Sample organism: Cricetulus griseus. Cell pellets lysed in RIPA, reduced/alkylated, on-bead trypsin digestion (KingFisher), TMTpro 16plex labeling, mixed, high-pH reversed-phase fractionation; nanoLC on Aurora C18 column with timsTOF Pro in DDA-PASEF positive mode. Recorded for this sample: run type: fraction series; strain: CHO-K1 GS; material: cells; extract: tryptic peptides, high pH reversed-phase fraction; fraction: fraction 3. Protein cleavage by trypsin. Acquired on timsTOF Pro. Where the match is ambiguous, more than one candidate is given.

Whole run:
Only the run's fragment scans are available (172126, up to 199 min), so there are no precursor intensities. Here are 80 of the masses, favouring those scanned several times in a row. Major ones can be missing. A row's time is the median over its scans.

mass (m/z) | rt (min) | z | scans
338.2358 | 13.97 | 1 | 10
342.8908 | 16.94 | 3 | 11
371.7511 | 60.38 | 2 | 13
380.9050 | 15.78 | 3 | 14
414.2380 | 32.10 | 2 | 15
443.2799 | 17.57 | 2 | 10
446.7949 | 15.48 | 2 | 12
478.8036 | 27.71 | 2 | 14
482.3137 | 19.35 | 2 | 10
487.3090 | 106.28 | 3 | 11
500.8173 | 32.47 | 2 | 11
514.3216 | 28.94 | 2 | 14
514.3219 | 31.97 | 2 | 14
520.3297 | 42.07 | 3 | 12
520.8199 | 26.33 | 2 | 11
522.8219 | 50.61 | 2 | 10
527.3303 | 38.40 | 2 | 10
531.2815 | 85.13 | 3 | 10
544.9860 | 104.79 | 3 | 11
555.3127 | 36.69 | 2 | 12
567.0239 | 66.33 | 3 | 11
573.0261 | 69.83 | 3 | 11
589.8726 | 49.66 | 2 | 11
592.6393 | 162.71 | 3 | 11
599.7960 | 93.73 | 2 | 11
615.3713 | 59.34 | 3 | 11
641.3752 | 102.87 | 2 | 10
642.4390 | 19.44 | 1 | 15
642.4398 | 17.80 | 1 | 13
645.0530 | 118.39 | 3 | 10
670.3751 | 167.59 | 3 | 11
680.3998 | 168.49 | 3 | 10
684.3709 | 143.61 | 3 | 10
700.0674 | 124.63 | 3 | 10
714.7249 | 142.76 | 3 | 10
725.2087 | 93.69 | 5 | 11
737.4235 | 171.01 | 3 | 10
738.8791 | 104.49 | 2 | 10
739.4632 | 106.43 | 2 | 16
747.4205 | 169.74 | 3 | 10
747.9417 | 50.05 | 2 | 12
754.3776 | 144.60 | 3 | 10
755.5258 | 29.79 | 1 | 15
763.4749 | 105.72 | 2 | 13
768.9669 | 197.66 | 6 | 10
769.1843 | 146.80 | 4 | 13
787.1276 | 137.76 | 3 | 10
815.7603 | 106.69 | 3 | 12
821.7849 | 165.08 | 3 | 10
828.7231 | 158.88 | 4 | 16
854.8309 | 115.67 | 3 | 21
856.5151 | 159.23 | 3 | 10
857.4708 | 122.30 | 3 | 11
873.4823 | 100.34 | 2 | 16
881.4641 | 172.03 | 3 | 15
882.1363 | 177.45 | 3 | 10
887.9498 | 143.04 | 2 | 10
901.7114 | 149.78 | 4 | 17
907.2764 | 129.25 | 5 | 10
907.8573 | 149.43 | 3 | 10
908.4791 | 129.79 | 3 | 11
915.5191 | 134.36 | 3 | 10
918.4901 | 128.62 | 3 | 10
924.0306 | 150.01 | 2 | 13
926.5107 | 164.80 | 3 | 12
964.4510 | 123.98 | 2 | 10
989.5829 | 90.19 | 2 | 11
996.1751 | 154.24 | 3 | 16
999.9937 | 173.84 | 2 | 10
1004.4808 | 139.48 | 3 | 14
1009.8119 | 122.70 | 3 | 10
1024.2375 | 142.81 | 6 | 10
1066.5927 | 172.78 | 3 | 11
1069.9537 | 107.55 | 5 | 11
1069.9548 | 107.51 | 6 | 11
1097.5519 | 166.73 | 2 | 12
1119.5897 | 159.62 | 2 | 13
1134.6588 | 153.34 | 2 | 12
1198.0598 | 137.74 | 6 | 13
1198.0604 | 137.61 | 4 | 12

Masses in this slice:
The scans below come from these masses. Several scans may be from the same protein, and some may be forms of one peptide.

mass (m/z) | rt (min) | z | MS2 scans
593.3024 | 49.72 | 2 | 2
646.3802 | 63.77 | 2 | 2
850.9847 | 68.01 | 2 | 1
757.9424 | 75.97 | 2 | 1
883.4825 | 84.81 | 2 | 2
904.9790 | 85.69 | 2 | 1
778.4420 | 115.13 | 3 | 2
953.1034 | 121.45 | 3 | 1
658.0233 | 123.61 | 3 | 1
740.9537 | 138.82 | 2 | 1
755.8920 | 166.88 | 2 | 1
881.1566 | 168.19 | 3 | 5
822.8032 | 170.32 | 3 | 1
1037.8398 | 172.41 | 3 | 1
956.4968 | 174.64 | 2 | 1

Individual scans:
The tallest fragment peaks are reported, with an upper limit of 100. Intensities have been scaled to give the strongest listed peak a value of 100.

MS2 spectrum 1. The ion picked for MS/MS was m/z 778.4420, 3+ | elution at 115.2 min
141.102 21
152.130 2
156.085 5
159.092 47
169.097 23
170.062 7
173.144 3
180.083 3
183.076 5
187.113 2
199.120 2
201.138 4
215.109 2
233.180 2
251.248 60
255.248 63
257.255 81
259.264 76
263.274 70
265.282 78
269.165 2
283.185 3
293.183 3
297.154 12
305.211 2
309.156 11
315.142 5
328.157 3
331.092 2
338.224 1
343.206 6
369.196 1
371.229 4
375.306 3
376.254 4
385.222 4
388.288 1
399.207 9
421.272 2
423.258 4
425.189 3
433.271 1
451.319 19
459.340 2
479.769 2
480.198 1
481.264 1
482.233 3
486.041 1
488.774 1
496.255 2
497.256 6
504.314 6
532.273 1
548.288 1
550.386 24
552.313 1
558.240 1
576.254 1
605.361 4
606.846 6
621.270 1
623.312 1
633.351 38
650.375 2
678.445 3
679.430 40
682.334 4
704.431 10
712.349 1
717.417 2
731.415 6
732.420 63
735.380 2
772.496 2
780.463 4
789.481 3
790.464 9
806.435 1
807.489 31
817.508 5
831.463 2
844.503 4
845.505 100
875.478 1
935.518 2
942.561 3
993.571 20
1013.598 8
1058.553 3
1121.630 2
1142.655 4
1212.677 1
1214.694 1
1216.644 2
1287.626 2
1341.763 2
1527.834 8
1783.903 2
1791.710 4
Top candidate: [+304.2071]-AQEVLPAQAQWQEVK[+304.2071]
Confidence: very high, 99%
Source protein: Conserved oligomeric Golgi complex subunit 1 (Cog1, A0A8C2MH76)
Assigned peaks:
845.505,b5
732.420,b4
159.092,Imm-W
679.430,y3
633.351,b3
807.489,y4
550.386,y2
993.571,y5
451.319,y1
297.154,int PAQ
790.464,y4-NH3
1013.598,b7
504.314,b2
817.508,a5
376.254,b1
605.361,a3
682.334,int PAQAQW
789.481,y4-H2O
942.561,b6
1121.630,y6
1783.903,b13
496.255,int PAQAQ
1212.677,b9
552.313,y6-H2O^2+
488.774,y5-NH3^2+

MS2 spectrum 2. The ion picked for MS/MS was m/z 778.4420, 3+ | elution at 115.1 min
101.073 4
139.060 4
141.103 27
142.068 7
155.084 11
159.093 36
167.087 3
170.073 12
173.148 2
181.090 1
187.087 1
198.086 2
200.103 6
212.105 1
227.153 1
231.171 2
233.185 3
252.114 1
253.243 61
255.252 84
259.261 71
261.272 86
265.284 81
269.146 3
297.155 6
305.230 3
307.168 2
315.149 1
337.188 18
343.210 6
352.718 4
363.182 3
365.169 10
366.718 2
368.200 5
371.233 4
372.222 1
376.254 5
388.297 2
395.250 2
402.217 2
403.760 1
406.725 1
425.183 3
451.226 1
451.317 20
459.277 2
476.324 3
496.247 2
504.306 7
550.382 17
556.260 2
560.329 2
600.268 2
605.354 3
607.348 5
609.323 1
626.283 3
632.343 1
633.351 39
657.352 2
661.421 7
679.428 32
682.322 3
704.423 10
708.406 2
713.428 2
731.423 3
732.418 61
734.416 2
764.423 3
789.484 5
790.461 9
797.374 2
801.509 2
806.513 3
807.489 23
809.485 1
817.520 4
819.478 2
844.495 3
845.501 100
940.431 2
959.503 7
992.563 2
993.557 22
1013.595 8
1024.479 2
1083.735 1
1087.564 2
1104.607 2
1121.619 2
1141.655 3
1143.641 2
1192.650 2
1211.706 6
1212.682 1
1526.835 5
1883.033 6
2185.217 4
Same precursor as scan 1 and at about the same time. Shared peaks include scan 1's b7, b9, y1, y2, y3, y4, y5 and y6.
Top candidate: [+304.2071]-AQEVLPAQAQWQEVK[+304.2071]
Confidence: very high, 99%
Source protein: Conserved oligomeric Golgi complex subunit 1 (Cog1, A0A8C2MH76)
Assigned peaks:
845.501,b5
732.418,b4
633.351,b3
159.093,Imm-W
679.428,y3
807.489,y4
993.557,y5
451.317,y1
550.382,y2
704.423,a4
790.461,y4-NH3
1013.595,b7
661.421,y3-H2O
504.306,b2
1883.033,b14
297.155,int PAQ
376.254,b1
789.484,y4-H2O
1526.835,b11
476.324,a2
1141.655,b8
605.354,a3
1104.607,y6-NH3
496.247,int PAQAQ
1121.619,y6
395.250,y4-H2O^2+
1192.650,y7
1212.682,b9

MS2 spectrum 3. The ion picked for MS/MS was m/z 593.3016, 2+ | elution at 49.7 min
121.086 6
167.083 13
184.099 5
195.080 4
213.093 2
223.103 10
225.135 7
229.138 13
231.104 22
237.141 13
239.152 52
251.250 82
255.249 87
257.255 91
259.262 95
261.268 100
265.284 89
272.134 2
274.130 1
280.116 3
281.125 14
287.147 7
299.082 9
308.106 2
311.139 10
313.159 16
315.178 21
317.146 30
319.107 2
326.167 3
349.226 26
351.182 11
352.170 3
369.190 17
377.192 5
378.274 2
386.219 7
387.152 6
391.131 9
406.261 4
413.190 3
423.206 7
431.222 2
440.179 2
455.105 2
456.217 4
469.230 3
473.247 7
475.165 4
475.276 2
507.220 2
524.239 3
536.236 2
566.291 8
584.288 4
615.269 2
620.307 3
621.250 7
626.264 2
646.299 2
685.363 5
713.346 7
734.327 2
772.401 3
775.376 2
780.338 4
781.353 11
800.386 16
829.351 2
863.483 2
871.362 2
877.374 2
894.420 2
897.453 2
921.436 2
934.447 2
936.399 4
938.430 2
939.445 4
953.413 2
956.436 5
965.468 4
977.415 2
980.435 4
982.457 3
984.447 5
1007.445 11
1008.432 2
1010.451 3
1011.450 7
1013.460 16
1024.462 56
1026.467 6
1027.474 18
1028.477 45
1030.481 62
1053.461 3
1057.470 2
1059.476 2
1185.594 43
Top candidate: [+304.2071]-TC[+57.0215]FSPNR
Confidence: high, 90%
Source protein: Eukaryotic translation initiation factor 3 subunit F (Eif3f, A0A8C2LP68)
Assigned peaks:
1185.594,prec
369.190,y3-NH3
800.386,b4
566.291,b2
386.219,y3
473.247,y4
685.363,a3
780.338,y6
456.217,y4-NH3
406.261,b1
584.288,prec-H2O^2+
620.307,y5
772.401,a4
272.134,y2-NH3
378.274,a1
897.453,b5

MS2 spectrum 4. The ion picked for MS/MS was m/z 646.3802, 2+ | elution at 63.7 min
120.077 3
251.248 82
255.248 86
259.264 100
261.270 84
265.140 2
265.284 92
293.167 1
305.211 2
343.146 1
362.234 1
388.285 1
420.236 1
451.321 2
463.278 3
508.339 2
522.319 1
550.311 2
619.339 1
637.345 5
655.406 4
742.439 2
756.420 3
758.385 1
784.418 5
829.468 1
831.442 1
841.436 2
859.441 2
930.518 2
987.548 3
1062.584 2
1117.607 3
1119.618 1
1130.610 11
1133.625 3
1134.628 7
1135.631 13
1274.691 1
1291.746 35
Top candidate: [+304.2071]-GTSSFGK[+304.2071]
Confidence: high, 90%
Source protein: 60S ribosomal protein L37 (I79_020212, G3I9G5)
Assigned peaks:
1291.746,prec
784.418,b5
637.345,b4
655.406,y3
756.420,a5
463.278,b2
841.436,b6
508.339,y2
742.439,y4
550.311,b3
451.321,y1
305.211,tag ion
930.518,y6
829.468,y5
619.339,b4-H2O
362.234,b1
522.319,a3

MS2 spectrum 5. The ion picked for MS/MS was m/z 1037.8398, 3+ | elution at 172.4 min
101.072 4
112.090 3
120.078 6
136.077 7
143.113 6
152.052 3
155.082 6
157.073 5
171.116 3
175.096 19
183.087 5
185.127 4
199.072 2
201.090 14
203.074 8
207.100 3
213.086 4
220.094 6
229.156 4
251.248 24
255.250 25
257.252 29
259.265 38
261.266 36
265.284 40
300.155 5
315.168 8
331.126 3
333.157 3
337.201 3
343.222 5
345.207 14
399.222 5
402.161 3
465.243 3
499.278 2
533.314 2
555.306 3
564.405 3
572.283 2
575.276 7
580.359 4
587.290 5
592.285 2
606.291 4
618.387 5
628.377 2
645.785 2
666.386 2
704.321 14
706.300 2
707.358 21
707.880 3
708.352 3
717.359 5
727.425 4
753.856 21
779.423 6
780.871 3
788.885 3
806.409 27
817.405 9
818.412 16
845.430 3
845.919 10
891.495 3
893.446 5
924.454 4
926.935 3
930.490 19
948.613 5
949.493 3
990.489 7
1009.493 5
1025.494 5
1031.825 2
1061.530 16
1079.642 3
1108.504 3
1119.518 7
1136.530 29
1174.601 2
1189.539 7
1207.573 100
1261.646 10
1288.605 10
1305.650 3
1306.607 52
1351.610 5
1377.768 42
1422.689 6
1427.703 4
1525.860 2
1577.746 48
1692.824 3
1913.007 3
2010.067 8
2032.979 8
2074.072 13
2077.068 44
Top candidate: [+304.2071]-C[+57.0215]QNVSDQAVAEALC[+57.0215]SIMLLEESSPR
Confidence: very high, 99%
Source protein: Conserved oligomeric Golgi complex subunit 1 (Cog1, A0A8C2MH76)
Assigned peaks:
1207.573,b8
1577.746,b12
1136.530,b7
806.409,b4
707.358,b3
930.490,y8
1061.530,y9
704.321,y6
1261.646,y11
817.405,y7
2032.979,b16-H2O
575.276,y5
1119.518,b7-NH3
893.446,b5
300.155,int VAE
101.072,Imm-Q
331.126,int SDQ
402.161,int SDQA
465.243,b1
1174.601,y10
1031.825,prec-H2O^3+

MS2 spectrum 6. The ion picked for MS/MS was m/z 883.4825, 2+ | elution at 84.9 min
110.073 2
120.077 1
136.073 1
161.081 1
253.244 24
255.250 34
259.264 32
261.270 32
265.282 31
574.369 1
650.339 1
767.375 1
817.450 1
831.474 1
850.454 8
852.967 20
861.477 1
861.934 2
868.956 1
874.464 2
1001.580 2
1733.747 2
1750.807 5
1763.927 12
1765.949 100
Top candidate: [+304.2071]-EGFESISSSSK[+304.2071]
Confidence: low, 60%
Source protein: Conserved oligomeric Golgi complex subunit 1 (Cog1, A0A8C2MH76), if the peptide is right
Assigned peaks:
1765.949,prec
874.464,prec-H2O^2+
767.375,b4

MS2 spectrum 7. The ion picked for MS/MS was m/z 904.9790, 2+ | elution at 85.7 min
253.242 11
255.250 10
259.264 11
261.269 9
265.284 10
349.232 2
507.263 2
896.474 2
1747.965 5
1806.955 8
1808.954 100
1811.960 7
Top candidate: [+304.2071]-LQIQGQTNDANFR
Confidence: low, 60%
Source protein: Kidney mitochondrial carrier protein 1 (Slc25a30, A0A8C2LQV5), if the peptide is right
Assigned peaks:
1808.954,prec
507.263,y4
896.474,prec-NH3^2+

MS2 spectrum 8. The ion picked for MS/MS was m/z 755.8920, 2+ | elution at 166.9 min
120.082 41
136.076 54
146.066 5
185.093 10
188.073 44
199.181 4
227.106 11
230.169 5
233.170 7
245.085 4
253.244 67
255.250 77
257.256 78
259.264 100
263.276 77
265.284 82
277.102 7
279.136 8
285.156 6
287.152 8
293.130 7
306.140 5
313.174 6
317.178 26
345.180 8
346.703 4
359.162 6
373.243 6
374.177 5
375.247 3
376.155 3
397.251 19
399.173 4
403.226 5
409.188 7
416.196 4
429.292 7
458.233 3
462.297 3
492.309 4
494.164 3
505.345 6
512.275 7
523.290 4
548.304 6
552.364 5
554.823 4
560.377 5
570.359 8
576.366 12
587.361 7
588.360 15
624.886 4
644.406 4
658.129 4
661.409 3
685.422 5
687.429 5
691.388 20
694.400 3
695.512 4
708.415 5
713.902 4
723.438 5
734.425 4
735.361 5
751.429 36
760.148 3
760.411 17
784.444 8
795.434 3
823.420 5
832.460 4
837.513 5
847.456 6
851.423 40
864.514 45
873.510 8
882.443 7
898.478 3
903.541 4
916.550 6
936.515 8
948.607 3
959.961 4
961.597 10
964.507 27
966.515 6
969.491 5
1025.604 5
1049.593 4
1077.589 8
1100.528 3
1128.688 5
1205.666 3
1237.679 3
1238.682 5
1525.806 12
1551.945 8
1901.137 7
Top candidate: [+304.2071]-GTLDC[+57.0215]LLQTW
Confidence: moderate, 65%
Source protein: Kidney mitochondrial carrier protein 1 (Slc25a30, A0A8C2LQV5), if the peptide is right
Assigned peaks:
851.423,b5
964.507,b6
691.388,b4
576.366,b3
936.515,a6
1077.589,b7
1049.593,a7
416.196,y3-H2O

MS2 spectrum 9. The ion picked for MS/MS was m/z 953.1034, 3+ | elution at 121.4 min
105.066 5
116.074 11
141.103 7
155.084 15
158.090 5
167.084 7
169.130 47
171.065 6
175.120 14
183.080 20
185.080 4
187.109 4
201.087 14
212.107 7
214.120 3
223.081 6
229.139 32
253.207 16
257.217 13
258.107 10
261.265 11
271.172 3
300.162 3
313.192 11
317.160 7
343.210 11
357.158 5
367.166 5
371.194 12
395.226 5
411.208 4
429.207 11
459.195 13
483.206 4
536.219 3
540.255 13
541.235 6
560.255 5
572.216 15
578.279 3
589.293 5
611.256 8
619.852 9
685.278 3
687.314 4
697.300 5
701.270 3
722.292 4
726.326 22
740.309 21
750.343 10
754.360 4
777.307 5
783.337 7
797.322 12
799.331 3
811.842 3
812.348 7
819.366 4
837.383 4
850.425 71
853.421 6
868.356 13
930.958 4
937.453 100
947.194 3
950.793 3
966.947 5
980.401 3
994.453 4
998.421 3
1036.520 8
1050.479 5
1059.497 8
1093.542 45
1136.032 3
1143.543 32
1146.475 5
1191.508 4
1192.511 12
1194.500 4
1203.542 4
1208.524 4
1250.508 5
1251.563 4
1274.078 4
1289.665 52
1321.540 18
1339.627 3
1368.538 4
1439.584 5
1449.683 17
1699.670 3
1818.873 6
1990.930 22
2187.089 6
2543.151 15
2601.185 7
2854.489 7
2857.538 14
Top candidate: [+42.0106]-SAGGPC[+57.0215]PAGAGGGPGGASC[+57.0215]PVGVSPGGVSMFR
Confidence: very high, 99%
Source protein: Golgi-associated PDZ and coiled-coil motif-containing protein (Gopc, A0A8C2QGM2)
Assigned peaks:
937.453,y9
850.425,y8
1289.665,y13
1093.542,y11
1143.543,y26^2+
740.309,b8
183.080,b2-H2O
1321.540,b17
1449.683,y14
2543.151,y28
572.216,b6
201.087,b2
175.120,y1
868.356,b10
540.255,y4
797.322,b9
258.107,b3
1059.497,y24^2+
1036.520,y10
1818.873,y19
158.090,y1-NH3
357.158,int C[+57.0215]PV
966.947,y21^2+
1250.508,b16
1050.479,y24-H2O^2+
722.292,b8-H2O
187.109,int VS
214.120,int GGV

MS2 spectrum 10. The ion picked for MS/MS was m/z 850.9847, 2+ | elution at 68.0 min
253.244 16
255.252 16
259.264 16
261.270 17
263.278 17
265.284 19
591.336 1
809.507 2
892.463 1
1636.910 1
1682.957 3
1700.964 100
Top candidate: [+304.2071]-TGQSVDSGTIK[+304.2071]
Confidence: low, 60%
Source protein: Golgi-associated PDZ and coiled-coil motif-containing protein (Gopc, A0A8C2QGM2), if the peptide is right
Assigned peaks:
1700.964,prec
809.507,y5
892.463,b6
591.336,b3

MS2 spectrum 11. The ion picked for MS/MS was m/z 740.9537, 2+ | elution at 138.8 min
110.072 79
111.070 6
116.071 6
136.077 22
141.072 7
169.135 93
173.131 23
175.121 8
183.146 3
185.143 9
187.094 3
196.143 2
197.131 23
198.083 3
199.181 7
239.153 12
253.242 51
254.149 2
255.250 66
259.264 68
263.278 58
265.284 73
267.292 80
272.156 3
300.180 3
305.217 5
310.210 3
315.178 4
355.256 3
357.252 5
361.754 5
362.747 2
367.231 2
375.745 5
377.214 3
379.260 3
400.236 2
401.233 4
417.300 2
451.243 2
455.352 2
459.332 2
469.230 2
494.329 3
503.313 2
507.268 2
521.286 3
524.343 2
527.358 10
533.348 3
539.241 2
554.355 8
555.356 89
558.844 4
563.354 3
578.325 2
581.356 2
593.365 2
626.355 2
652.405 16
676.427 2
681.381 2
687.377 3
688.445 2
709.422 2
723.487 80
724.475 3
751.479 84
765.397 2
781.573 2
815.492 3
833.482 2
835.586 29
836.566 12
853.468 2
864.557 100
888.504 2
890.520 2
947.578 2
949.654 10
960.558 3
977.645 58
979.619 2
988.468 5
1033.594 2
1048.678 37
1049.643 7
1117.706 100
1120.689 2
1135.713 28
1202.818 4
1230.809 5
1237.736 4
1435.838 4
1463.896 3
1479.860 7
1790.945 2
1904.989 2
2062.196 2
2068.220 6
Top candidate: [+304.2071]-LHPVILASIVD
Confidence: high, 95%
Source protein: Eukaryotic translation initiation factor 3 subunit F (Eif3f, A0A8C2LP68)
Assigned peaks:
1117.706,b8-H2O
864.557,b5
555.356,b2
751.479,b4
723.487,a4
110.072,Imm-H
977.645,b6
1048.678,b7
1135.713,b8
652.405,b3
836.566,a5
527.358,a2
949.654,a6
1230.809,b9-H2O
494.329,int PVILA
310.210,int PVI

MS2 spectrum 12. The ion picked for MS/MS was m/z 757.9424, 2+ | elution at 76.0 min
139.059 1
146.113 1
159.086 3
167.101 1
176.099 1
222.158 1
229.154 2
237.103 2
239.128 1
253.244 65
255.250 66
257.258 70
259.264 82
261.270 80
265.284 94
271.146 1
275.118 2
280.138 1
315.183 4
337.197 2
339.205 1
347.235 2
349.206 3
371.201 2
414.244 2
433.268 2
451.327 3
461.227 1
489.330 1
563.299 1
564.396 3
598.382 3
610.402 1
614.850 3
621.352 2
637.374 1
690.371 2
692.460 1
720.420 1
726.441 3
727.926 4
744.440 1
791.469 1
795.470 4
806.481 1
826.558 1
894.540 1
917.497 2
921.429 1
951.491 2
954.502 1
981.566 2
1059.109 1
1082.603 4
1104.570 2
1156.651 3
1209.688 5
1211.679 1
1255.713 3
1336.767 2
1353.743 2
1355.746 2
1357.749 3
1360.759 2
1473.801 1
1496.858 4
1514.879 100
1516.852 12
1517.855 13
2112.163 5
Top candidate: [+304.2071]-TQSVAC[+57.0215]IK[+304.2071]
Confidence: high, 90%
Source protein: Conserved oligomeric Golgi complex subunit 1 (Cog1, A0A8C2MH76)
Assigned peaks:
1514.879,prec
795.470,y4
451.327,y1
564.396,y2
951.491,b6
981.566,y6
621.352,b3
720.420,b4
894.540,y5
791.469,b5

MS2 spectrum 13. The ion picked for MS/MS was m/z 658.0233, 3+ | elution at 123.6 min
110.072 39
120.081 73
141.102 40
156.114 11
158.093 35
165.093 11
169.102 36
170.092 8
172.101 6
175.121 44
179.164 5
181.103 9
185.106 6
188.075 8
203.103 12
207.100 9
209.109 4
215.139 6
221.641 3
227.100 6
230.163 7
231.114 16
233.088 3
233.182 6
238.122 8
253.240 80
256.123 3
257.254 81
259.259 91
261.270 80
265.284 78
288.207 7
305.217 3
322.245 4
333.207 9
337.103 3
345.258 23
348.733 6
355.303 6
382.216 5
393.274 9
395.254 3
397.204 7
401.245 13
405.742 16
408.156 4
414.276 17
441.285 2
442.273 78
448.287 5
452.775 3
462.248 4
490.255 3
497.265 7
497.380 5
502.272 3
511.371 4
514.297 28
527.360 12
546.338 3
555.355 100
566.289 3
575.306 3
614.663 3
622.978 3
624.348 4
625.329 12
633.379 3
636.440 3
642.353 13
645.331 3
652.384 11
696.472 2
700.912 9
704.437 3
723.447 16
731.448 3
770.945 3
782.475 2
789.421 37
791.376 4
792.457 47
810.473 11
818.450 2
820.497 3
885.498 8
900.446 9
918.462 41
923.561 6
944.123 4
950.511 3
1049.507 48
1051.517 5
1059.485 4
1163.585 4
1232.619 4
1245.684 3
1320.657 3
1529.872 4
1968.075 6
Top candidate: [+304.2071]-HLPASIMEFQPELR
Confidence: very high, 99%
Source protein: Conserved oligomeric Golgi complex subunit 1 (Cog1, A0A8C2MH76)
Assigned peaks:
555.355,b2
442.273,b1
120.081,Imm-F
1049.507,y8
792.457,b5-H2O
175.121,y1
918.462,y7
110.072,Imm-H
789.421,y6
158.093,y1-NH3
514.297,y4
414.276,a1
405.742,b5^2+
723.447,b4
642.353,y5
625.329,y5-NH3
527.360,a2
810.473,b5
900.446,y7-H2O
288.207,y2
497.265,y4-NH3
227.100,int PE
923.561,b6
408.156,int MEF
624.348,y5-H2O
1320.657,y11
221.641,b1^2+

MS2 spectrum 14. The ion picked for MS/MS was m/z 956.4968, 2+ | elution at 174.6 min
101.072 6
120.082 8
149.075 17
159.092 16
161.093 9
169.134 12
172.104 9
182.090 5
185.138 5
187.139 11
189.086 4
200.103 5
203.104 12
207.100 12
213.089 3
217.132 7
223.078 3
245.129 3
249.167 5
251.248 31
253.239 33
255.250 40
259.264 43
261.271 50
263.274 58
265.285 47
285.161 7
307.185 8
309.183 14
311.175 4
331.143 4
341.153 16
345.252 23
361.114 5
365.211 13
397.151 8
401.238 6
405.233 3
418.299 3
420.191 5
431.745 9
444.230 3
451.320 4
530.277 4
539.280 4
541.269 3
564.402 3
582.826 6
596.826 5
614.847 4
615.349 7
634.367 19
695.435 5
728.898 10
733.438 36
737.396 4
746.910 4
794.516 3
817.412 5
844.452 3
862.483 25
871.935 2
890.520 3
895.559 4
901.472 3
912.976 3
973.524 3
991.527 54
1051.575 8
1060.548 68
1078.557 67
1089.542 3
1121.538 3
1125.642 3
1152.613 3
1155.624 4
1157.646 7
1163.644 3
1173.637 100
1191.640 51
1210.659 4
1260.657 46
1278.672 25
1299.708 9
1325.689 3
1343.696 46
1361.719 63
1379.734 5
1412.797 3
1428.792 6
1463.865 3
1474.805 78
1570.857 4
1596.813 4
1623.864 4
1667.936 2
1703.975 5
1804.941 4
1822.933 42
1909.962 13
Top candidate: [+304.2071]-LSEVEESISTLMQAA
Confidence: very high, 99%
Source protein: COMM domain-containing protein 1 (Commd1, G3HDR1)
Assigned peaks:
1173.637,b8-H2O
1474.805,b11-H2O
1060.548,b7-H2O
1078.557,b7
1361.719,b10-H2O
991.527,b6
1191.640,b8
1260.657,b9-H2O
1822.933,b14
733.438,b4
1278.672,b9
862.483,b5
634.367,b3
161.093,y2
101.072,Imm-Q
200.103,int QA
1379.734,b10
420.191,y4
817.412,y8-NH3
189.086,int ST
1804.941,b14-H2O
1623.864,b12
331.143,int MQA
418.299,b1
444.230,int LMQA
973.524,b6-H2O
1163.644,a8

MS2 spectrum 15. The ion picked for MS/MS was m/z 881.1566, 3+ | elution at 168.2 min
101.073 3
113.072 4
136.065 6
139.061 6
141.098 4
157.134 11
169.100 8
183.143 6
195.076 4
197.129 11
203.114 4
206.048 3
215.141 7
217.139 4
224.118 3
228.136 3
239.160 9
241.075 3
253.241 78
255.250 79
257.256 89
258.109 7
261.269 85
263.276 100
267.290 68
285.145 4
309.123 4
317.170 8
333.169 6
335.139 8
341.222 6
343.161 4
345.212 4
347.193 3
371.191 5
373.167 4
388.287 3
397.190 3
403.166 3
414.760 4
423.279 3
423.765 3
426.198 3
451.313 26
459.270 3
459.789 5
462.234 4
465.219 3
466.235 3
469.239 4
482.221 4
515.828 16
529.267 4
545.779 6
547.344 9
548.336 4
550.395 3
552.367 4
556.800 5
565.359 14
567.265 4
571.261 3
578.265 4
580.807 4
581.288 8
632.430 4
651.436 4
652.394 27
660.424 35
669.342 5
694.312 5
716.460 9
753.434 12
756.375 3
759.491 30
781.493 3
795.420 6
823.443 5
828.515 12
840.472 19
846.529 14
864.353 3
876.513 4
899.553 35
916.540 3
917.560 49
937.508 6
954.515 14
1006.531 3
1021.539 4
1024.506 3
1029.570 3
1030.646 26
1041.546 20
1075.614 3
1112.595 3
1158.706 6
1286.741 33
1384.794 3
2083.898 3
Top candidate: [+304.2071]-ELLVSALQELEASNSTSNK[+304.2071]
Confidence: very high, 99%
Source protein: Conserved oligomeric Golgi complex subunit 1 (Cog1, A0A8C2MH76)
Assigned peaks:
917.560,b6
899.553,b6-H2O
660.424,b3
759.491,b4
652.394,y3
451.313,y1
1030.646,b7
1041.546,y7
840.472,y5
846.529,b5
954.515,y6
565.359,y2
753.434,y4
828.515,b5-H2O
547.344,b2
1158.706,b8
556.800,y8^2+
669.342,y10-NH3^2+
371.191,int LQE
823.443,y5-NH3
548.336,y2-NH3
632.430,a3
1112.595,y8

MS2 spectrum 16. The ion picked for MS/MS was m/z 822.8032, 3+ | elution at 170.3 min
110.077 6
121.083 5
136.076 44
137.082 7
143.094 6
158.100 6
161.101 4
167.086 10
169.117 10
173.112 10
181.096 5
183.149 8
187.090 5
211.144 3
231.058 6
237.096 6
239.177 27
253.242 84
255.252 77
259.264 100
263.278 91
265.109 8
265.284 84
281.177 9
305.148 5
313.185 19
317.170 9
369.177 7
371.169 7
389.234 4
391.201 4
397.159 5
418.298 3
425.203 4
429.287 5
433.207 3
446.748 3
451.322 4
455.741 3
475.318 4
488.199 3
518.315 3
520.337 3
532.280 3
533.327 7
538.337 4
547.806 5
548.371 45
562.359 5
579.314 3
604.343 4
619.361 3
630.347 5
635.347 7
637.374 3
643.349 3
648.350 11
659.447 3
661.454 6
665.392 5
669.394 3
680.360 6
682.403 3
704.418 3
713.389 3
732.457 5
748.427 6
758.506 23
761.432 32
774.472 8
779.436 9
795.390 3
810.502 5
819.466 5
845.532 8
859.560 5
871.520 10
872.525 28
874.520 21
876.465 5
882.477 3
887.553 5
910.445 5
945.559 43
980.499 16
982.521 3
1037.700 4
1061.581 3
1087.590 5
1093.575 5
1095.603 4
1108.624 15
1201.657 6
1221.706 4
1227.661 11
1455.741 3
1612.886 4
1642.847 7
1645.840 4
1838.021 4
Top candidate: [+304.2071]-LDDLLAYLPSSDTPLPK[+304.2071]
Confidence: very high, 99%
Source protein: Conserved oligomeric Golgi complex subunit 1 (Cog1, A0A8C2MH76)
Assigned peaks:
548.371,y2
136.076,Imm-Y
945.559,b6
761.432,b4
758.506,y4
874.520,b5
1108.624,b7
648.350,b3
533.327,b2
661.454,y3
630.347,b3-H2O
859.560,y5
451.322,y1
1221.706,b8
488.199,int PSSDT
418.298,b1

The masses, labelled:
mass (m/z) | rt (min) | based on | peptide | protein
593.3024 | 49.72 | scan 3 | [+304.2071]-TC[+57.0215]FSPNR | Eif3f
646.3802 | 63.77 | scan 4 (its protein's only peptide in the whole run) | [+304.2071]-GTSSFGK[+304.2071] | 60S ribosomal protein L37 (G3I9G5) (rests on one peptide)
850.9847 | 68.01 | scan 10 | [+304.2071]-TGQSVDSGTIK[+304.2071] (uncertain) | Gopc, if the peptide is right
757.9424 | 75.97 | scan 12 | [+304.2071]-TQSVAC[+57.0215]IK[+304.2071] | Cog1
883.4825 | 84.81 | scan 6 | [+304.2071]-EGFESISSSSK[+304.2071] (uncertain) | Cog1, if the peptide is right
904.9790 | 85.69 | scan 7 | [+304.2071]-LQIQGQTNDANFR (uncertain) | Slc25a30, if the peptide is right
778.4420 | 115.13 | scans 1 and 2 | [+304.2071]-AQEVLPAQAQWQEVK[+304.2071] | Cog1
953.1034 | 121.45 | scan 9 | [+42.0106]-SAGGPC[+57.0215]PAGAGGGPGGASC[+57.0215]PVGVSPGGVSMFR | Gopc
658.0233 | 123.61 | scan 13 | [+304.2071]-HLPASIMEFQPELR | Cog1
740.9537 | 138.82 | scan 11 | [+304.2071]-LHPVILASIVD | Eif3f
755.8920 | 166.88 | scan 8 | [+304.2071]-GTLDC[+57.0215]LLQTW (uncertain) | Slc25a30, if the peptide is right
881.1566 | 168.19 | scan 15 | [+304.2071]-ELLVSALQELEASNSTSNK[+304.2071] | Cog1
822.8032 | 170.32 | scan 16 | [+304.2071]-LDDLLAYLPSSDTPLPK[+304.2071] | Cog1
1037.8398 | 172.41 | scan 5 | [+304.2071]-C[+57.0215]QNVSDQAVAEALC[+57.0215]SIMLLEESSPR | Cog1
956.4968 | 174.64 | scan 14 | [+304.2071]-LSEVEESISTLMQAA | Commd1

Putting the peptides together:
- Scans 1, 2, 5, 12, 13, 15 and 16: 6 peptides of Conserved oligomeric Golgi complex subunit 1 (Cog1, A0A8C2MH76). These scans cover residues 199-223, 322-335, 442-460, 526-542, 570-577 and 655-669 of its 979 residues. Scan 6 may belong here too.
- Scans 3 and 11: 2 peptides of Eukaryotic translation initiation factor 3 subunit F (Eif3f, A0A8C2LP68). These scans cover residues 99-109 and 260-266 of its 362 residues.